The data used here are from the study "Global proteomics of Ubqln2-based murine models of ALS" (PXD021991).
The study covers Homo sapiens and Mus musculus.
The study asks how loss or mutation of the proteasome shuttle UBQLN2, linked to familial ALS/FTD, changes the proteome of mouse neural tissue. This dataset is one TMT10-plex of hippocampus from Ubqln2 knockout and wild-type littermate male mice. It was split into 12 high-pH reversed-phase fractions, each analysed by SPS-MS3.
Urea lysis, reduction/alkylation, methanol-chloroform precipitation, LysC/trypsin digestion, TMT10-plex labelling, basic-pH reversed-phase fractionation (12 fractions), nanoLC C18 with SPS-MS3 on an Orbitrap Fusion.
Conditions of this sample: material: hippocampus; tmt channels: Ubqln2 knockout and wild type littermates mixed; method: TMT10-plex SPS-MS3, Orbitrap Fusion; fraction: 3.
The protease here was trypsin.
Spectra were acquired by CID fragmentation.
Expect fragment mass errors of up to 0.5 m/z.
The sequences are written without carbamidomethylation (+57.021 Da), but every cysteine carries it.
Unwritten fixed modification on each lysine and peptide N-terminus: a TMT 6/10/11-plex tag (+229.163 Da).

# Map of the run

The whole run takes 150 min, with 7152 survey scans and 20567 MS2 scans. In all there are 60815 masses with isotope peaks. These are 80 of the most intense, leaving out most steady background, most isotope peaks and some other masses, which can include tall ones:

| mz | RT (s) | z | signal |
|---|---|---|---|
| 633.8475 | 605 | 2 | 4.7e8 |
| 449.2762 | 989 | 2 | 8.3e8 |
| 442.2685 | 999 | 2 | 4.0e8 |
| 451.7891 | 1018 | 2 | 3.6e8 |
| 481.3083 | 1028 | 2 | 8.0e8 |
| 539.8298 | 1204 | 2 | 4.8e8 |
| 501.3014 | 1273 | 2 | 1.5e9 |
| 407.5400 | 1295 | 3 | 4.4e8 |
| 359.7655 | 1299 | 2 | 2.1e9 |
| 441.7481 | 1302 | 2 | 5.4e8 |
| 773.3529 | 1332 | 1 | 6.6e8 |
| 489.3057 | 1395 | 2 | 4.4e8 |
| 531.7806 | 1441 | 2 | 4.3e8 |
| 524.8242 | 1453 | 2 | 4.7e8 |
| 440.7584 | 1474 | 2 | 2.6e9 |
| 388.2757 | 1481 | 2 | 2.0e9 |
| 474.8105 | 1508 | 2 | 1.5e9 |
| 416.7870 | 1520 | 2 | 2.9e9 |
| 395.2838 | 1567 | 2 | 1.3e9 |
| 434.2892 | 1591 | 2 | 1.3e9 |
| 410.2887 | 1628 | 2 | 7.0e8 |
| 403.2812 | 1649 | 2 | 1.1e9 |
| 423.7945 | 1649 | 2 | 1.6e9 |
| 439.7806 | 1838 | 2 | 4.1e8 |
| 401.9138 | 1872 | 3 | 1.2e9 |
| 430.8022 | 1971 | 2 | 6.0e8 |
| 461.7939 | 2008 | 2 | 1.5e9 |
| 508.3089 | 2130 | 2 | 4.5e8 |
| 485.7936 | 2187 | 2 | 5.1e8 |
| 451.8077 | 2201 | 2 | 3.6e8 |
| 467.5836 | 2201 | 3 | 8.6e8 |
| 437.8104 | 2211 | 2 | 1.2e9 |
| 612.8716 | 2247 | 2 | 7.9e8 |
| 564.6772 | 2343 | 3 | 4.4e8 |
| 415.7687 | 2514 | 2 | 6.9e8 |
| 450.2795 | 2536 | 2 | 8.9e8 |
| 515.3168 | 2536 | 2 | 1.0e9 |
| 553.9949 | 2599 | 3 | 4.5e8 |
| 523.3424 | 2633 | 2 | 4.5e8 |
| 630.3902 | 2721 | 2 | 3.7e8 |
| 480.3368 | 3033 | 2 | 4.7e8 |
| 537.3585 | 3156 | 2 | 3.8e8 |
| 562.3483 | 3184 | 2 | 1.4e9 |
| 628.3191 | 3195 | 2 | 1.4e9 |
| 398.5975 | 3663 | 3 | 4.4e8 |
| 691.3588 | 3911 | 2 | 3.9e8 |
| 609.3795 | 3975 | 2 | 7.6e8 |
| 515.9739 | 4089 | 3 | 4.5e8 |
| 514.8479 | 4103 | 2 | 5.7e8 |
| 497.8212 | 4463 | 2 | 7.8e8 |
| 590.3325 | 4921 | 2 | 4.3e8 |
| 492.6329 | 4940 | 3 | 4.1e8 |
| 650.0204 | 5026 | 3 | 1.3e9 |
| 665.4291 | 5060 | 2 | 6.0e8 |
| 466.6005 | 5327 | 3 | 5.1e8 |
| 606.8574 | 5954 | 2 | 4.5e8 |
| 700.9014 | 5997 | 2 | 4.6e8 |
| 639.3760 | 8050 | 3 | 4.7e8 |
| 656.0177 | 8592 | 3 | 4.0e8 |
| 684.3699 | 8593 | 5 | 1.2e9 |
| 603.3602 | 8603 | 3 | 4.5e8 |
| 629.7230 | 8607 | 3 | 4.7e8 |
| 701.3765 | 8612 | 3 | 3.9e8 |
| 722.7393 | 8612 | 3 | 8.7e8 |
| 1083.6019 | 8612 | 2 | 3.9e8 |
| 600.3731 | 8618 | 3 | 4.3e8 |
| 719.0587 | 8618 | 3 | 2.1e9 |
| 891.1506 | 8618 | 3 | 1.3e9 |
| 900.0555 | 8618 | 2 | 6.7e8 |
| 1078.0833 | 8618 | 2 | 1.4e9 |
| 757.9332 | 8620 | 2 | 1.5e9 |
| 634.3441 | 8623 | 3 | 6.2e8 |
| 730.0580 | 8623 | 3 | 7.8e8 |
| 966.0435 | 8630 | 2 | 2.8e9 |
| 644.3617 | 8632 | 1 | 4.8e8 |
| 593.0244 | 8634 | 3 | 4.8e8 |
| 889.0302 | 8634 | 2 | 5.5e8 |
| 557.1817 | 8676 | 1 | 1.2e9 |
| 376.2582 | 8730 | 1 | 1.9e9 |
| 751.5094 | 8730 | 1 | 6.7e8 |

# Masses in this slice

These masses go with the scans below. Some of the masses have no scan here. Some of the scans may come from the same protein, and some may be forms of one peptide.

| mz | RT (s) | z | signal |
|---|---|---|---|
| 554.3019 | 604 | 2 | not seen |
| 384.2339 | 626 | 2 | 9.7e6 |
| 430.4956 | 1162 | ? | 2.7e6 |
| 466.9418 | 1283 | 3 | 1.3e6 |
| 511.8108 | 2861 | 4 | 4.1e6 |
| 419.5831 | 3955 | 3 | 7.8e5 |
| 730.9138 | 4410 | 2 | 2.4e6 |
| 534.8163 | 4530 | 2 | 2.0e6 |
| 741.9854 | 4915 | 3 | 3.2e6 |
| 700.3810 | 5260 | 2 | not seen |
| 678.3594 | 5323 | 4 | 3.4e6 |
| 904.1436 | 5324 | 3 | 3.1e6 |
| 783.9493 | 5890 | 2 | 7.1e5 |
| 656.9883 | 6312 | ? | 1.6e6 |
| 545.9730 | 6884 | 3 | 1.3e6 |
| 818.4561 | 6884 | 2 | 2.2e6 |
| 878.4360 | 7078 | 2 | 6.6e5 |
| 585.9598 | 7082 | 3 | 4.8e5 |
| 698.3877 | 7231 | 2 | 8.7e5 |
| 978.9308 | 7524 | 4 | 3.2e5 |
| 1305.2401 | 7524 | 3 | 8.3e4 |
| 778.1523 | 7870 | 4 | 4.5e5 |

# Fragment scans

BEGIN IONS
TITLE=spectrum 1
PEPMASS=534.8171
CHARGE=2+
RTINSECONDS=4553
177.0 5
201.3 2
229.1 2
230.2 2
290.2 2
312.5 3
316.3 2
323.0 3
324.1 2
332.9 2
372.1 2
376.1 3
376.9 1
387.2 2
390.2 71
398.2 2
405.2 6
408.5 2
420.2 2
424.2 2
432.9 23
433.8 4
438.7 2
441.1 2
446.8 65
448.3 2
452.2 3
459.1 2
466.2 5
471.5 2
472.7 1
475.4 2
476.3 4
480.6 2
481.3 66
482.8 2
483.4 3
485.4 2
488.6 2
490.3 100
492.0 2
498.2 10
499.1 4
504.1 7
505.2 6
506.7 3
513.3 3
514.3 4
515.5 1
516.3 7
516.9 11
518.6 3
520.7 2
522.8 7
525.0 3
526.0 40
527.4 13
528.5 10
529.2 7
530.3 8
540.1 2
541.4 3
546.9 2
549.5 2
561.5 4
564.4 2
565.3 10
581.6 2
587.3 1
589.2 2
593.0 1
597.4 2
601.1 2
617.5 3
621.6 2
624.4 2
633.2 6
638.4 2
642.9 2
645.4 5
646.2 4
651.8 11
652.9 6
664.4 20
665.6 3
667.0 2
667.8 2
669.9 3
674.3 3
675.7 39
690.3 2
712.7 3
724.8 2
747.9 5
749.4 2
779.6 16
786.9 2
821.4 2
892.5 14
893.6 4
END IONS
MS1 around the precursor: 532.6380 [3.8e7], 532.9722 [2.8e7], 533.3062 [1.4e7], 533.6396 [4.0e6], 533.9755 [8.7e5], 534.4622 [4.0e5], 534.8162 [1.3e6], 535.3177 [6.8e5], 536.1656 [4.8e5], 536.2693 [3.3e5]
Peptide candidates:
* HVVVDLSA (firm)
Labelled peaks: 177.0 y2 | 387.2 y4-H2O | 390.2 b5^2 | 405.2 y4 | 446.8 b6^2 | 466.2 b2 | 490.3 b7^2 | 526.0 precursor-H2O^2 | 565.3 b3 | 664.4 b4 | 892.5 b6 | 893.6 b6 M+1

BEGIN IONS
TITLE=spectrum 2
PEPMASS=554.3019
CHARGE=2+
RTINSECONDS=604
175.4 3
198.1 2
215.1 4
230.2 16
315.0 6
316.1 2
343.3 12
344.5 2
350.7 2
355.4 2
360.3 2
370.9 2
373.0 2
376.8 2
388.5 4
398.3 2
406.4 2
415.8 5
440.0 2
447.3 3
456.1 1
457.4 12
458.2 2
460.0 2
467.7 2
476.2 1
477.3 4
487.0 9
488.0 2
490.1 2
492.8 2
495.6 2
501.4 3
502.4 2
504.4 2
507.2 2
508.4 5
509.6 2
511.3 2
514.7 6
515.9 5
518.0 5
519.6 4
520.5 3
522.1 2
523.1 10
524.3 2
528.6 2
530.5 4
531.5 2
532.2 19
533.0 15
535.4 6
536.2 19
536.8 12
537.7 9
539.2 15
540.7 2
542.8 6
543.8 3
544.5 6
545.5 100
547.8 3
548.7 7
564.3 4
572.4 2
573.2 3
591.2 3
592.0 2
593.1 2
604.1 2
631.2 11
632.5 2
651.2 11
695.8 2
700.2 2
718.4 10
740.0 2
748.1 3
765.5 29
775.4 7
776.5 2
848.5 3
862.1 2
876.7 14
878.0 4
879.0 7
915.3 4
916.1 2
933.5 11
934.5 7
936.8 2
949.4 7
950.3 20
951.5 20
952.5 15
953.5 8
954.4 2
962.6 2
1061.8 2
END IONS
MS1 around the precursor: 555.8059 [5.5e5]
Peptide candidates:
* LNSSSGTGR (firm)
Labelled peaks: 215.1 y2-NH3 | 230.2 y5-H2O^2 | 343.3 b1 | 457.4 b2 | 458.2 b2 M+1 | 477.3 y5 | 544.5 b3 | 545.5 precursor-H2O^2 | 564.3 y6 | 631.2 b4 | 651.2 y7 | 718.4 b5 | 765.5 y8 | 775.4 b6 | 776.5 b6 M+1 | 848.5 a7 | 876.7 b7 | 933.5 b8 | 934.5 b8 M+1

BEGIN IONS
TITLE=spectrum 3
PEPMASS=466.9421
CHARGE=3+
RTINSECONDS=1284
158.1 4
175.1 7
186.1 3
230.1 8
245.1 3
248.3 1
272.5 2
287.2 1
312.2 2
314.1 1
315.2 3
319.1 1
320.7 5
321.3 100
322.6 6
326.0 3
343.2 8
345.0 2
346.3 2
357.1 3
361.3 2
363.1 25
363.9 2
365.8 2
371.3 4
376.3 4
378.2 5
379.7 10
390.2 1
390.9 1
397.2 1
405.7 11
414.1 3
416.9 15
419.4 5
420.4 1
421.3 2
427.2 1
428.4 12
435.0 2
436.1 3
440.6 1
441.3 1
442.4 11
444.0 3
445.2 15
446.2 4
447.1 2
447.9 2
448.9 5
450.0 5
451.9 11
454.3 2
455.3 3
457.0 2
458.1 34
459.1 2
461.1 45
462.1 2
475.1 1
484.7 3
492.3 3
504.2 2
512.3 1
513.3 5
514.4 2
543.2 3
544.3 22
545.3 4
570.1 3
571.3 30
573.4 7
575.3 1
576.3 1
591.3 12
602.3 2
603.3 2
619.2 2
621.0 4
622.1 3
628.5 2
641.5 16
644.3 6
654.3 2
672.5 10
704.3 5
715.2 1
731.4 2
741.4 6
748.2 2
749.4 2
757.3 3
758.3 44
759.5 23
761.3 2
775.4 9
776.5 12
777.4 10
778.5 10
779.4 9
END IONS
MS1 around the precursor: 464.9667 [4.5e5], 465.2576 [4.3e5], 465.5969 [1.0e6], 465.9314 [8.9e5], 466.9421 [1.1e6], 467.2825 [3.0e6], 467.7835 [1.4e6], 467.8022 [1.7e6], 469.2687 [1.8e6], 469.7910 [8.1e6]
Peptide candidates:
* NTQANPPAK (good)
Labelled peaks: 321.3 y4^2 | 376.3 y1 | 378.2 y5^2 | 379.7 b5^2 | 428.4 b6^2 | 445.2 b2 | 446.2 b2 M+1 | 461.1 precursor-H2O^3 | 544.3 y3 | 573.4 b3 | 641.5 y4 | 644.3 b4 | 758.3 b5 | 759.5 b5 M+1

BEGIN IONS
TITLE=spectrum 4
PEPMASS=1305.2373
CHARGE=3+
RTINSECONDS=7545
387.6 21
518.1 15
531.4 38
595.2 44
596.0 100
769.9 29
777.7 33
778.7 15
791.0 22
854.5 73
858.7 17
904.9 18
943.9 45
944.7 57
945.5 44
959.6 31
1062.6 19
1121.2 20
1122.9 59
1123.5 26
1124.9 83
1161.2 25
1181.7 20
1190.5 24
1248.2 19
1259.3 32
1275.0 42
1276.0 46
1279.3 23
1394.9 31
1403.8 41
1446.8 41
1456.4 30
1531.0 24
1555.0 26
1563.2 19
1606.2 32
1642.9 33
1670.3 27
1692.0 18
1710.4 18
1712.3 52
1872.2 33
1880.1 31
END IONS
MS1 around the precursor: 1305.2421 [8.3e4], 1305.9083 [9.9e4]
Peptide candidates:
* TSLCYAPSWVCDGAN(deam)DCGDYSDERDCPGVK (speculative)
* TSLCYAPSWVCDGANDCGDYSDERDCPGVK selected as M+1 (speculative)
Labelled peaks for the leading candidate: 531.4 b3 | 854.5 b5 | 904.9 y6 | 943.9 y14^2 | 1122.9 y18^2 or b18^2 | 1394.9 b10 | 1446.8 y23^2 | 1531.0 y25^2 | 1555.0 y11 or b11 | 1563.2 b25^2 | 1692.0 b27^2

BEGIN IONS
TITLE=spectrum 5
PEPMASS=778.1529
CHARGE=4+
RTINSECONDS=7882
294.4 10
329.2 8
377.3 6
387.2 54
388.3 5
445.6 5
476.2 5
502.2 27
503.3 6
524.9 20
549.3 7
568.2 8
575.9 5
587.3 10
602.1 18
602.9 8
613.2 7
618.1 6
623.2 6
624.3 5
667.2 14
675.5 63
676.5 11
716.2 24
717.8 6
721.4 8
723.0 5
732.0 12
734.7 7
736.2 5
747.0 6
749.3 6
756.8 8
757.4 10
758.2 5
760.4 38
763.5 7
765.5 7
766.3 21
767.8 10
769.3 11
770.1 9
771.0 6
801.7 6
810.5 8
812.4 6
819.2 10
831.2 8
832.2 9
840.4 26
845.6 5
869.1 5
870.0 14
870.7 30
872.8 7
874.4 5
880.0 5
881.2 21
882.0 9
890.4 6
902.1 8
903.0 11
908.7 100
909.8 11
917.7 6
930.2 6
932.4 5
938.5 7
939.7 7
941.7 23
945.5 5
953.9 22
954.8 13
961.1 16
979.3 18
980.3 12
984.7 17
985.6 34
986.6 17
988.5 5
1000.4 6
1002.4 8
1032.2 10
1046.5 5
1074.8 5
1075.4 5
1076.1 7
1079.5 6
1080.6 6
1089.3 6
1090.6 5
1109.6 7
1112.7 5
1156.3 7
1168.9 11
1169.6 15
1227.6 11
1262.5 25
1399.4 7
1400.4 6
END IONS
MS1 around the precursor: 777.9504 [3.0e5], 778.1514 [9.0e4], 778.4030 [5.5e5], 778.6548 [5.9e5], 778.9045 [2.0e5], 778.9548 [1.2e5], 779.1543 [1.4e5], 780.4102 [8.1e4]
Peptide candidates:
* KPNYSSVDLSEVEWEDRDDVLR (firm)
Labelled peaks: 294.4 b1^2 | 387.2 y3 | 388.3 y3 M+1 | 502.2 y4 | 503.3 y4 M+1 | 524.9 b5^2 | 568.2 b6^2 | 587.3 b1 | 602.1 y9^2 | 675.5 b8^2 | 716.2 y11^2 | 732.0 b9^2 | 840.4 b11^2 | 881.2 y14^2 or b12-NH3^2 | 908.7 b19^3 | 938.5 y15^2 | 941.7 b20^3 | 953.9 b13^2 | 1168.9 b16^2 | 1262.5 y21^2

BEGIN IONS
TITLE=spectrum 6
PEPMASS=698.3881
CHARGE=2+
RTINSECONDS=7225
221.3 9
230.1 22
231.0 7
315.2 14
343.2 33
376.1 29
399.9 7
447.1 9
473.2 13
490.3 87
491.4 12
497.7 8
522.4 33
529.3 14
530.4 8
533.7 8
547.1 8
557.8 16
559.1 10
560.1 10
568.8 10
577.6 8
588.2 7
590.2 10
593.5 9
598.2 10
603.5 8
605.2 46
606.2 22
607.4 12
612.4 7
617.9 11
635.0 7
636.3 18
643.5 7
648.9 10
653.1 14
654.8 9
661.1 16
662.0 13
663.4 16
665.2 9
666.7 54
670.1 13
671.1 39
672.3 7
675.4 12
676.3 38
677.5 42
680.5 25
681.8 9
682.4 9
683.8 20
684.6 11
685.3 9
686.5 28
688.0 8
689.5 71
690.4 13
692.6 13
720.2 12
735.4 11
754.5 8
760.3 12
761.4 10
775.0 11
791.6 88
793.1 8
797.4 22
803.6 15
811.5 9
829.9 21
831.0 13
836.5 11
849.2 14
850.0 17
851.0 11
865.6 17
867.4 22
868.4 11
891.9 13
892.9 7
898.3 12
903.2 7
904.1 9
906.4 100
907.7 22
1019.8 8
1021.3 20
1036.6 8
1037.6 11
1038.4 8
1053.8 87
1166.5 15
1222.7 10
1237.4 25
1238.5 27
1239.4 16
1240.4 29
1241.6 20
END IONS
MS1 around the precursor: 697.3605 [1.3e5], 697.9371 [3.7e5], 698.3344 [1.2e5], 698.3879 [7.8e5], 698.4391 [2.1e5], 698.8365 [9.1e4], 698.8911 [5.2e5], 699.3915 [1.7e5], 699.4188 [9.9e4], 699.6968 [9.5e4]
Peptide candidates:
* LWFDDNK (firm)
Labelled peaks: 315.2 a1 | 343.2 b1 | 376.1 y1 | 473.2 y2-NH3 | 490.3 y2 | 491.4 y2 M+1 | 529.3 b2 | 588.2 y3-NH3 | 605.2 y3 | 606.2 y3 M+1 | 676.3 b3 | 689.5 precursor-H2O^2 | 720.2 y4 | 791.6 b4 | 867.4 y5 | 868.4 y5 M+1 | 906.4 b5 | 1053.8 y6

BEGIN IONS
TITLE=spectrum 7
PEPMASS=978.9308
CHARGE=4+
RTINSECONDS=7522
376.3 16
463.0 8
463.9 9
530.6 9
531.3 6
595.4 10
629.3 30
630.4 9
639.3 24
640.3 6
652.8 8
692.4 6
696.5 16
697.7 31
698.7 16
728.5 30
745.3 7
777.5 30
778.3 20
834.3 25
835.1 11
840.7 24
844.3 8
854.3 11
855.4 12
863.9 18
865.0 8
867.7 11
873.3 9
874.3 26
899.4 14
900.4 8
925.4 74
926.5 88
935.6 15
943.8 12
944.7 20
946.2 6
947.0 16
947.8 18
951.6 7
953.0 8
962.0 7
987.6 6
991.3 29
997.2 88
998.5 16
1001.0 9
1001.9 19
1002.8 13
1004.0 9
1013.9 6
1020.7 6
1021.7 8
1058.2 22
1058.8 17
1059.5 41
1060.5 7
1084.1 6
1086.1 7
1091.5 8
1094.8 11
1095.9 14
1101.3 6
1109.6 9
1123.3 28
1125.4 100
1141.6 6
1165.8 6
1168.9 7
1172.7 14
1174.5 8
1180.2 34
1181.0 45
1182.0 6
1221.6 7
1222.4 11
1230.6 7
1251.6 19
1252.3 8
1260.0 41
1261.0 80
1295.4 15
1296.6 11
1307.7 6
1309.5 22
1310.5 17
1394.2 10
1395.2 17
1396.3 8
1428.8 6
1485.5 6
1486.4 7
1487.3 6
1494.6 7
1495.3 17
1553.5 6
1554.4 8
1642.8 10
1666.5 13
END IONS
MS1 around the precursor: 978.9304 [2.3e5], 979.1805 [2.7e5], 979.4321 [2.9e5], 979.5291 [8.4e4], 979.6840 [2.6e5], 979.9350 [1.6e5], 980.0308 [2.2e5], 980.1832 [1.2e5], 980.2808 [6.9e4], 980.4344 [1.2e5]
Peptide candidates:
* TSLCYAPSWVCDGANDCGDYSDERDCPGVK (firm)
Labelled peaks: 376.3 y1 | 531.3 b3 | 595.4 y8^2 | 629.3 y4 | 630.4 y4 M+1 | 652.8 y9^2 | 696.5 y10^2 | 840.7 y20^3 | 854.3 b5 | 863.9 y13^2 or b13^2 | 925.4 b6 | 935.6 y22^3 | 997.2 y24^3 | 1013.9 b16^2 | 1020.7 y25^3 | 1058.8 y16^2 | 1091.5 b8-H2O | 1109.6 b8 | 1172.7 y8-NH3 | 1180.2 y19^2 or b19^2 | 1260.0 y20^2 | 1295.4 b9 | 1296.6 b9 M+1 | 1309.5 y21^2 | 1494.6 y24^2 | 1642.8 b26^2

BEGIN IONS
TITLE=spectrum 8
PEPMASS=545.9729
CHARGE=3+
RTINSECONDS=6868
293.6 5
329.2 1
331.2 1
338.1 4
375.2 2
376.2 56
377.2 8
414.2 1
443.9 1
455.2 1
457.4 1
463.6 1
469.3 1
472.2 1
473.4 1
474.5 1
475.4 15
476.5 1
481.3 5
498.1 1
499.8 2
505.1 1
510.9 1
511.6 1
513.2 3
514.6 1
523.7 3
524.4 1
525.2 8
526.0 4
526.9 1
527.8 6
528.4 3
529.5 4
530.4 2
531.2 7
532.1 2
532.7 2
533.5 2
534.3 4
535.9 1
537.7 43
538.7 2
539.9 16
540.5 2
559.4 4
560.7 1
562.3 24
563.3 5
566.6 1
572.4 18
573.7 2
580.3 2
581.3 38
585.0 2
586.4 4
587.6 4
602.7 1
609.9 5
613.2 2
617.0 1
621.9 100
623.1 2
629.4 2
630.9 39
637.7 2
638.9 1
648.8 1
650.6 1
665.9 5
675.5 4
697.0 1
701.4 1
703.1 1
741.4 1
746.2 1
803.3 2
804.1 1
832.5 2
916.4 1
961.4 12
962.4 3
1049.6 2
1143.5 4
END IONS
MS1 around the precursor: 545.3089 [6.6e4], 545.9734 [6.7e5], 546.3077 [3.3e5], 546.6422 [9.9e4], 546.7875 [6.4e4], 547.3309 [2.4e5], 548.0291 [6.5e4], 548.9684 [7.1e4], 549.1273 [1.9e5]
Peptide candidates:
* LAGDDMEISVK (firm)
Labelled peaks: 376.2 y1 | 377.2 y1 M+1 | 475.4 y2 | 476.5 y2 M+1 | 481.3 b7^2 | 537.7 b8^2 | 539.9 precursor-H2O^3 | 562.3 y3 | 563.3 y3 M+1 | 572.4 b9-H2O^2 | 581.3 b9^2 | 586.4 b4 | 621.9 b10-H2O^2 | 630.9 b10^2 | 675.5 y4 | 961.4 b7 | 962.4 b7 M+1 | 1143.5 b9-H2O

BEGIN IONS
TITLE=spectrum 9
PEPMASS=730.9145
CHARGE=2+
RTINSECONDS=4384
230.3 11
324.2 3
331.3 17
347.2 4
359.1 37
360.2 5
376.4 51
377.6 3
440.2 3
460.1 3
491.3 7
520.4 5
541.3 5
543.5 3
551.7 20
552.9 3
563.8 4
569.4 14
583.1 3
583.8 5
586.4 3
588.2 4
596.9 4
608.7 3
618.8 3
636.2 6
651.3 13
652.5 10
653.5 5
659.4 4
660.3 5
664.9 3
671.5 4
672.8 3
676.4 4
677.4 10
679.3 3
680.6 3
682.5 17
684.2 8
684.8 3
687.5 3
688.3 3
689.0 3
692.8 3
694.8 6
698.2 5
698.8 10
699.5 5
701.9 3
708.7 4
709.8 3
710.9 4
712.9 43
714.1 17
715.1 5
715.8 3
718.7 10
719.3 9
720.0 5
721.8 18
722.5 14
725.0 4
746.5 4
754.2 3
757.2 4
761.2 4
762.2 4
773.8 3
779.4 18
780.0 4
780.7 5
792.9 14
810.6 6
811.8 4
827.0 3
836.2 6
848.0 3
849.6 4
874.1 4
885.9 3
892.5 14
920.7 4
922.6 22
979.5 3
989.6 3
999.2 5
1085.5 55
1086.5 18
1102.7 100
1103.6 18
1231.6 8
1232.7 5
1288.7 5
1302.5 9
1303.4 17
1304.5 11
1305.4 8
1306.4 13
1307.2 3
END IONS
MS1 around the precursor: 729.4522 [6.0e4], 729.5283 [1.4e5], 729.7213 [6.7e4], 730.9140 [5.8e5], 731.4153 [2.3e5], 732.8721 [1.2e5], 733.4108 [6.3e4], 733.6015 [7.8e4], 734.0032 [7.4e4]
Peptide candidates:
* EPLLQCDK (firm)
Labelled peaks: 331.3 a1 | 359.1 b1 | 360.2 b1 M+1 | 376.4 y1 | 377.6 y1 M+1 | 491.3 y2 | 541.3 a3 | 551.7 y7^2 | 569.4 b3 | 651.3 y3 | 682.5 b4 | 721.8 precursor-H2O^2 | 779.4 y4 | 810.6 b5 | 892.5 y5 | 1085.5 b7 | 1086.5 b7 M+1 | 1102.7 y7 | 1103.6 y7 M+1

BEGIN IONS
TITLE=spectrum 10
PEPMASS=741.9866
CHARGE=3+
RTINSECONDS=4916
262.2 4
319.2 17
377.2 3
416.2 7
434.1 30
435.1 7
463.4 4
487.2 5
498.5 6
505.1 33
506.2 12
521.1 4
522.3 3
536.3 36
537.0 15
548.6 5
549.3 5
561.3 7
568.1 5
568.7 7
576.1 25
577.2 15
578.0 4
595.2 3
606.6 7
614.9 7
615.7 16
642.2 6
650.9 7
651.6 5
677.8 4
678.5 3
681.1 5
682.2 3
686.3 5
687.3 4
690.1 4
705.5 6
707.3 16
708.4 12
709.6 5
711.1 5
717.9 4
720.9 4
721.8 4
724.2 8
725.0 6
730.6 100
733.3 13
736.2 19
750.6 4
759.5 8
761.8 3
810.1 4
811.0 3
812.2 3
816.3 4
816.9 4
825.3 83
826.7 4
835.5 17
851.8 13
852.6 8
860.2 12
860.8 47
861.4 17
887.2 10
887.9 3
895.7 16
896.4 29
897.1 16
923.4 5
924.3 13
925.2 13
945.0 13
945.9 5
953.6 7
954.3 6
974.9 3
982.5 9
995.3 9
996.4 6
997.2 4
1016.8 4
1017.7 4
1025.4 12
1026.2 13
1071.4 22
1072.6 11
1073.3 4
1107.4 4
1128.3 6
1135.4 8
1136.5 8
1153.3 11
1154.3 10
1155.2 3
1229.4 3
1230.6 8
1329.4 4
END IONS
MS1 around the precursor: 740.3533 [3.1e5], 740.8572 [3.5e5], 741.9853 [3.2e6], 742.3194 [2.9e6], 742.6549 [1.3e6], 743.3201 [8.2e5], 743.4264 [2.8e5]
Peptide candidates:
* SGFCENFGTCQMAADGSR (firm)
Labelled peaks: 262.2 y2 | 319.2 y3 | 434.1 y4 | 435.1 y4 M+1 | 487.2 y5-H2O | 505.1 y5 | 506.2 y5 M+1 | 521.1 b3 | 536.3 b7^2 | 576.1 y6 | 615.7 b9^2 | 650.9 y12^2 | 707.3 y7 | 736.2 precursor-H2O^3 | 825.3 b12^2 | 835.5 y8 | 860.8 b13^2 | 895.7 b14^2 | 924.3 b6 | 954.3 y17^2 | 995.3 y9 | 996.4 y9 M+1 | 1025.4 b17^2 | 1071.4 b7 | 1072.6 b7 M+1 | 1128.3 b8 | 1135.4 y11-H2O | 1153.3 y11 | 1229.4 b9

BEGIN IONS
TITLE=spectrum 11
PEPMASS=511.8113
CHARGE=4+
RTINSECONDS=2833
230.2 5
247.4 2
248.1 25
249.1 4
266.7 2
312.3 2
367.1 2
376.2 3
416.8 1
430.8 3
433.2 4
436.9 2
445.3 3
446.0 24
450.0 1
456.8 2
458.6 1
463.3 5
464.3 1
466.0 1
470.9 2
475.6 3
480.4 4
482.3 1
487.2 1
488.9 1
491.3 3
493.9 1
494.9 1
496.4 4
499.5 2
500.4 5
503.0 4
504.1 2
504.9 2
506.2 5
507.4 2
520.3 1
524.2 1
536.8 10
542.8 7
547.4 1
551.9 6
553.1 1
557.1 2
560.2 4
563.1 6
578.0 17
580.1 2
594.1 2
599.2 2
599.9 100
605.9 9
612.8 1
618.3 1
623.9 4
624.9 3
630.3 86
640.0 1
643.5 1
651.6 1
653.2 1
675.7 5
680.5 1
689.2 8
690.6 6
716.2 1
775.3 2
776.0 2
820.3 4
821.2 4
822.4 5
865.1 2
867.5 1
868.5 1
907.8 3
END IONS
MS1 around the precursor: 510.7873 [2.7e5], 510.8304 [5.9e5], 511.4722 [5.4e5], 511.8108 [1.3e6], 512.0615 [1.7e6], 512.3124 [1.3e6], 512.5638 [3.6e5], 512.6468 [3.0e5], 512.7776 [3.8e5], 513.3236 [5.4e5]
Peptide candidates: unidentified

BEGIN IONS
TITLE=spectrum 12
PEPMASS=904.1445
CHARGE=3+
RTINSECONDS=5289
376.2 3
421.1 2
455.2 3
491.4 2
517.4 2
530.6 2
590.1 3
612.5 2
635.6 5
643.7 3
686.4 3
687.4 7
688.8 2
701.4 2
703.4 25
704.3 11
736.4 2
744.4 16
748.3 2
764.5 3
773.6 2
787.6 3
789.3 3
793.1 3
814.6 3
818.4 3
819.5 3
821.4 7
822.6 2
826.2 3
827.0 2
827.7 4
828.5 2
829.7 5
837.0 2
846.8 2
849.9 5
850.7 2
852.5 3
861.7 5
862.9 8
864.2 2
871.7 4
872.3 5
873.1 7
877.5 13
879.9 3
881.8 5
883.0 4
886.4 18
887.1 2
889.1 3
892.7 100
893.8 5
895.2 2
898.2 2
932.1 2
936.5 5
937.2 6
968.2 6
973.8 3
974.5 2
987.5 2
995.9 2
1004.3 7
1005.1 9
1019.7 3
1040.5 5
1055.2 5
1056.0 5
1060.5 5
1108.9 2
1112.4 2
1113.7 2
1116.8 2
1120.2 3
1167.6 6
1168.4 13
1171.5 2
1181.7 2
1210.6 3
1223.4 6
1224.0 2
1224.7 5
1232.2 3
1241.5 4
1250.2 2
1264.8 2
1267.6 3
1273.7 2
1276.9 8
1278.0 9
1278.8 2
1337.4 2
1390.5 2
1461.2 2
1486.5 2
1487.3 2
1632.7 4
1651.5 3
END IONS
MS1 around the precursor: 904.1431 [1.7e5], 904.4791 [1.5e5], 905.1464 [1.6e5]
Peptide candidates:
* GISTDKPSENPASFGESGDK (firm)
Labelled peaks: 376.2 y1 | 491.4 y2 | 703.4 b5 | 704.3 b5 M+1 | 744.4 b10^2 | 764.5 y5 | 793.1 b11^2 | 821.4 y6 | 822.6 y6 M+1 | 862.9 b13-H2O^2 | 1060.5 b6 | 1168.4 b19^2 | 1223.4 y10

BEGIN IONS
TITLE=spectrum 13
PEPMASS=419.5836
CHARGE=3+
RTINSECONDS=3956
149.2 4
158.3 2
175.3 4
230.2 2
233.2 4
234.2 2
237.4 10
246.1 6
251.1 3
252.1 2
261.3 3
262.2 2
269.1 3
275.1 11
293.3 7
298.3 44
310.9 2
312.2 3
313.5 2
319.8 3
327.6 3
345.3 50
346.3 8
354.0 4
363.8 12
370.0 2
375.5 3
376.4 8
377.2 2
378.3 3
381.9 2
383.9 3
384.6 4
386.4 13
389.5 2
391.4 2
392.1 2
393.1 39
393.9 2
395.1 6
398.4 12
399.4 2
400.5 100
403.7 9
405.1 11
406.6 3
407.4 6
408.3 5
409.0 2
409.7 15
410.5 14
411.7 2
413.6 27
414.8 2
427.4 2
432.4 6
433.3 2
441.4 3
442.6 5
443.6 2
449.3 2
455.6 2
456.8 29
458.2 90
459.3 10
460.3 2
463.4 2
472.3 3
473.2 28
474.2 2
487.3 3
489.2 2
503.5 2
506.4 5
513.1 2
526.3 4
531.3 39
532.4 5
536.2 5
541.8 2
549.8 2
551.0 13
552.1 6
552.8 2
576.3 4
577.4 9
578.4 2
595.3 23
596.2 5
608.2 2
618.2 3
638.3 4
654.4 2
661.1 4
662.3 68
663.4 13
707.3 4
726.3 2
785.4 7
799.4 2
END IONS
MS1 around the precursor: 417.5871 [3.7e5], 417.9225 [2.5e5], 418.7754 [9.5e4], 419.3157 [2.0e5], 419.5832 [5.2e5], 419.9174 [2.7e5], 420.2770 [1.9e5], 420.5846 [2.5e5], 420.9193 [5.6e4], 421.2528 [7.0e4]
Peptide candidates:
* TTVMHLVAR (firm)
Labelled peaks: 246.1 y2 | 298.3 y5^2 | 345.3 y3 | 363.8 y6^2 | 400.5 b5^2 | 456.8 b6^2 | 458.2 y4 | 459.3 y4 M+1 | 531.3 b3 | 532.4 b3 M+1 | 595.3 y5 | 596.2 y5 M+1 | 662.3 b4 | 663.4 b4 M+1 | 726.3 y6 | 799.4 b5

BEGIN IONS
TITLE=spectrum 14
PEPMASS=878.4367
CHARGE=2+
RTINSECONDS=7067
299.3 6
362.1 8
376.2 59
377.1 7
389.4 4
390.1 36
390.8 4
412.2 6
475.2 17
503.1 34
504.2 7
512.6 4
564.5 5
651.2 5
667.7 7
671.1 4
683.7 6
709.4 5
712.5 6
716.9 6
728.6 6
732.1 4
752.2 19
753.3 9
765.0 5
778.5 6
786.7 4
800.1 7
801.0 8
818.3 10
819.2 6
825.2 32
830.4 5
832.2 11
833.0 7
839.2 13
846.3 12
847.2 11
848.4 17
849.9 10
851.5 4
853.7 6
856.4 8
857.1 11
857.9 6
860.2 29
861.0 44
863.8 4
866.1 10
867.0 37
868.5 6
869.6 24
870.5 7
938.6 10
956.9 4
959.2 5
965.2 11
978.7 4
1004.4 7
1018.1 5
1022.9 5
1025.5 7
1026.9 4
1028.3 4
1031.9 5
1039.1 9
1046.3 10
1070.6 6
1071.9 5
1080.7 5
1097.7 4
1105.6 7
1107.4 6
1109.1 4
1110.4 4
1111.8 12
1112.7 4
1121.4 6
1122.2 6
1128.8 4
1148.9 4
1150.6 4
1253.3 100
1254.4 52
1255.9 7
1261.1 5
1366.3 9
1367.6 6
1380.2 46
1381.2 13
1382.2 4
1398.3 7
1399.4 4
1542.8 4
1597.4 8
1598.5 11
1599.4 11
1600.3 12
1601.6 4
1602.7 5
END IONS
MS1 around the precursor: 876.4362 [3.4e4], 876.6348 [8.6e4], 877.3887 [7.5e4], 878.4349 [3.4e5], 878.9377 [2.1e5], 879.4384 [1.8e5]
Peptide candidates:
* CIPMSWTCDK (firm)
Labelled peaks: 362.1 a1 | 376.2 y1 | 377.1 y1 M+1 | 390.1 b1 | 475.2 a2 | 503.1 b2 | 504.2 b2 M+1 | 651.2 y3 | 683.7 y9^2 | 752.2 y4 | 753.3 y4 M+1 | 818.3 b5 | 819.2 b5 M+1 | 869.6 precursor-H2O^2 | 1004.4 b6 | 1025.5 y6 | 1253.3 y8 | 1254.4 y8 M+1

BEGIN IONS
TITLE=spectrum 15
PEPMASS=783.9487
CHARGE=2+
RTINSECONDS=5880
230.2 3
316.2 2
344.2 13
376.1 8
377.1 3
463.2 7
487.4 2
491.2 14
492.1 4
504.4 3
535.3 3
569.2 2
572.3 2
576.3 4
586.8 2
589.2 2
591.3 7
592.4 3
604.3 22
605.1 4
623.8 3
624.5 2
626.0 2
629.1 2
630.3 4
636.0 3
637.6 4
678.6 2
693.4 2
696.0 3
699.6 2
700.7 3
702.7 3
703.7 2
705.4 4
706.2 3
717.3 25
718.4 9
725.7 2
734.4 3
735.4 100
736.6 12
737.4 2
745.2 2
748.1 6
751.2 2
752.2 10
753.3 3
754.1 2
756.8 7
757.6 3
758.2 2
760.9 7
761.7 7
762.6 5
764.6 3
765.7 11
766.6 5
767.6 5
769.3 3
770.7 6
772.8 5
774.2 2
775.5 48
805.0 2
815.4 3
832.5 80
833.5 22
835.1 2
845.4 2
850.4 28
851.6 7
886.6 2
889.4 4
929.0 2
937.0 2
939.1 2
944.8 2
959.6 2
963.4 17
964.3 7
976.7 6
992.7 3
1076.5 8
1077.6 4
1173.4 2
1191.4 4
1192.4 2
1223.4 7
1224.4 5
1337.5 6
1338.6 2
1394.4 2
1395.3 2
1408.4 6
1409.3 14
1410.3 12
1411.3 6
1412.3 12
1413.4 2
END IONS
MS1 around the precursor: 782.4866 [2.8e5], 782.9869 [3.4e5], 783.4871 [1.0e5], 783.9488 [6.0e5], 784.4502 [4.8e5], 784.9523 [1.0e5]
Peptide candidates:
* NFLLN(deam)GSSQK (firm)
Labelled peaks: 316.2 a1 | 344.2 b1 | 376.1 y1 | 377.1 y1 M+1 | 463.2 a2 | 491.2 b2 | 492.1 b2 M+1 | 504.4 y2 | 576.3 a3 | 591.3 y3 | 592.4 y3 M+1 | 604.3 b3 | 605.1 b3 M+1 | 717.3 b4 | 718.4 b4 M+1 | 735.4 y5 | 736.6 y5 M+1 | 815.4 b5-NH3 | 832.5 b5 | 833.5 b5 M+1 | 850.4 y6 | 889.4 b6 | 963.4 y7 | 964.3 y7 M+1 | 1076.5 y8 | 1077.6 y8 M+1

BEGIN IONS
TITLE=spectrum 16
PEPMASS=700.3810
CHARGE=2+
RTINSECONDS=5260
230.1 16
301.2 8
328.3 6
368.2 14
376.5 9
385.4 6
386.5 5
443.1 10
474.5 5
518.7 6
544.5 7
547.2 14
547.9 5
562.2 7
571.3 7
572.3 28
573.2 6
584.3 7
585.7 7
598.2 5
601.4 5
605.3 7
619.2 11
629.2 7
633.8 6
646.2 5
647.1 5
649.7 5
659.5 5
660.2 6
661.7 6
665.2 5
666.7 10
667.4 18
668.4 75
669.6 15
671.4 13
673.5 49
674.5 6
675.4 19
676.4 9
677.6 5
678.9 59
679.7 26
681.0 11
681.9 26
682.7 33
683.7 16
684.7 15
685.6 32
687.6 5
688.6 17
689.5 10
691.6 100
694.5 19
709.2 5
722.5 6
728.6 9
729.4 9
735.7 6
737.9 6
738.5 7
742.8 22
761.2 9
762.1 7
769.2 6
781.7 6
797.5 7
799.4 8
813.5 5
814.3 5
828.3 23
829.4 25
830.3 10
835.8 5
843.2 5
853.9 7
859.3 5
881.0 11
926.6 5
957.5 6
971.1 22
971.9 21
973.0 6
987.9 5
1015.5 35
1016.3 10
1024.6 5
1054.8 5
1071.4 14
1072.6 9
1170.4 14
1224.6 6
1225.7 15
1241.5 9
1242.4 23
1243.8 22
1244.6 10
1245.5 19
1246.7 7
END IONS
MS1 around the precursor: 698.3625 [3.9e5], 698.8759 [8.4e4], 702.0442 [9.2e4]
Peptide candidates:
* VNEEQWPLR (good)
Labelled peaks: 301.2 a1 | 368.2 y3-NH3 | 571.3 y4 | 572.3 b3 | 573.2 b3 M+1 | 691.6 precursor-H2O^2 | 828.3 y6 | 829.4 b5 | 830.3 b5 M+1 | 957.5 y7 | 1015.5 b6 | 1016.3 b6 M+1 | 1071.4 y8 | 1072.6 y8 M+1 | 1225.7 b8

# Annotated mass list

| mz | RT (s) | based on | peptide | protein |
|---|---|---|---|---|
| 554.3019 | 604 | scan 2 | LNSSSGTGR | Ubr5 |
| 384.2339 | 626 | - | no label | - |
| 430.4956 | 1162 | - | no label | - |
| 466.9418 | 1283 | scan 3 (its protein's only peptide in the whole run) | NTQANPPAK | Tox2 (rests on one peptide) |
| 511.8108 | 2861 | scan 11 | no label | - |
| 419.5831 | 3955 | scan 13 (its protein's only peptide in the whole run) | TTVMHLVAR | Ubl3 (rests on one peptide) |
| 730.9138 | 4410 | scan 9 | EPLLQCDK | Cacna2d3 |
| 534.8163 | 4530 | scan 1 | HVVVDLSA | Lgi3 |
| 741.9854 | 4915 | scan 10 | SGFCENFGTCQMAADGSR | Lrp1 |
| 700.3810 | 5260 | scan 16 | VNEEQWPLR | Ubr5 |
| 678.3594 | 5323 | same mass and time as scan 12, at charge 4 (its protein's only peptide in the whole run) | GISTDKPSENPASFGESGDK | Synrg (rests on one peptide) |
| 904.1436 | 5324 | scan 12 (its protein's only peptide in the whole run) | GISTDKPSENPASFGESGDK | Synrg (rests on one peptide) |
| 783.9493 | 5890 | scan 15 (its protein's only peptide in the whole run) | NFLLN(deam)GSSQK | TMEM132B (rests on one peptide) |
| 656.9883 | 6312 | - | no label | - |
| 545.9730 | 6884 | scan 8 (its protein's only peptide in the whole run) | LAGDDMEISVK | Capn1 (rests on one peptide) |
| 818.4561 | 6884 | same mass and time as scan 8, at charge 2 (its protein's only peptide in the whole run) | LAGDDMEISVK | Capn1 (rests on one peptide) |
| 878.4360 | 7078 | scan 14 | CIPMSWTCDK | Lrp1 |
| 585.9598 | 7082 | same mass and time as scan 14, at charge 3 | CIPMSWTCDK | Lrp1 |
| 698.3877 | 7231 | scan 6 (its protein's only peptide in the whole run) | LWFDDNK | Tspan9 (rests on one peptide) |
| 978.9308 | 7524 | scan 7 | TSLCYAPSWVCDGANDCGDYSDERDCPGVK | Lrp1 |
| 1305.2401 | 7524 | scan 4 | TSLCYAPSWVCDGAN(deam)DCGDYSDERDCPGVK (only a guess) | Lrp1, if the peptide is right |
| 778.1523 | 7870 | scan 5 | KPNYSSVDLSEVEWEDRDDVLR | Cacna2d3 |

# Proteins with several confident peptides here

- Scans 2 and 16: 2 peptides of E3 ubiquitin-protein ligase UBR5 (Ubr5, Q80TP3). These scans cover residues 92-100 and 640-648 of its 2792 residues.
- Scans 5 and 9: 2 peptides of Voltage-dependent calcium channel subunit alpha-2/delta-3 (Cacna2d3, Q9Z1L5). These scans cover residues 551-572 and 681-688 of its 1091 residues.
- Scans 7, 10 and 14: 3 peptides of Prolow-density lipoprotein receptor-related protein 1 (Lrp1, Q91ZX7). These scans cover residues 2664-2693, 2709-2718 and 4310-4327 of its 4545 residues. Scan 4 may belong here too.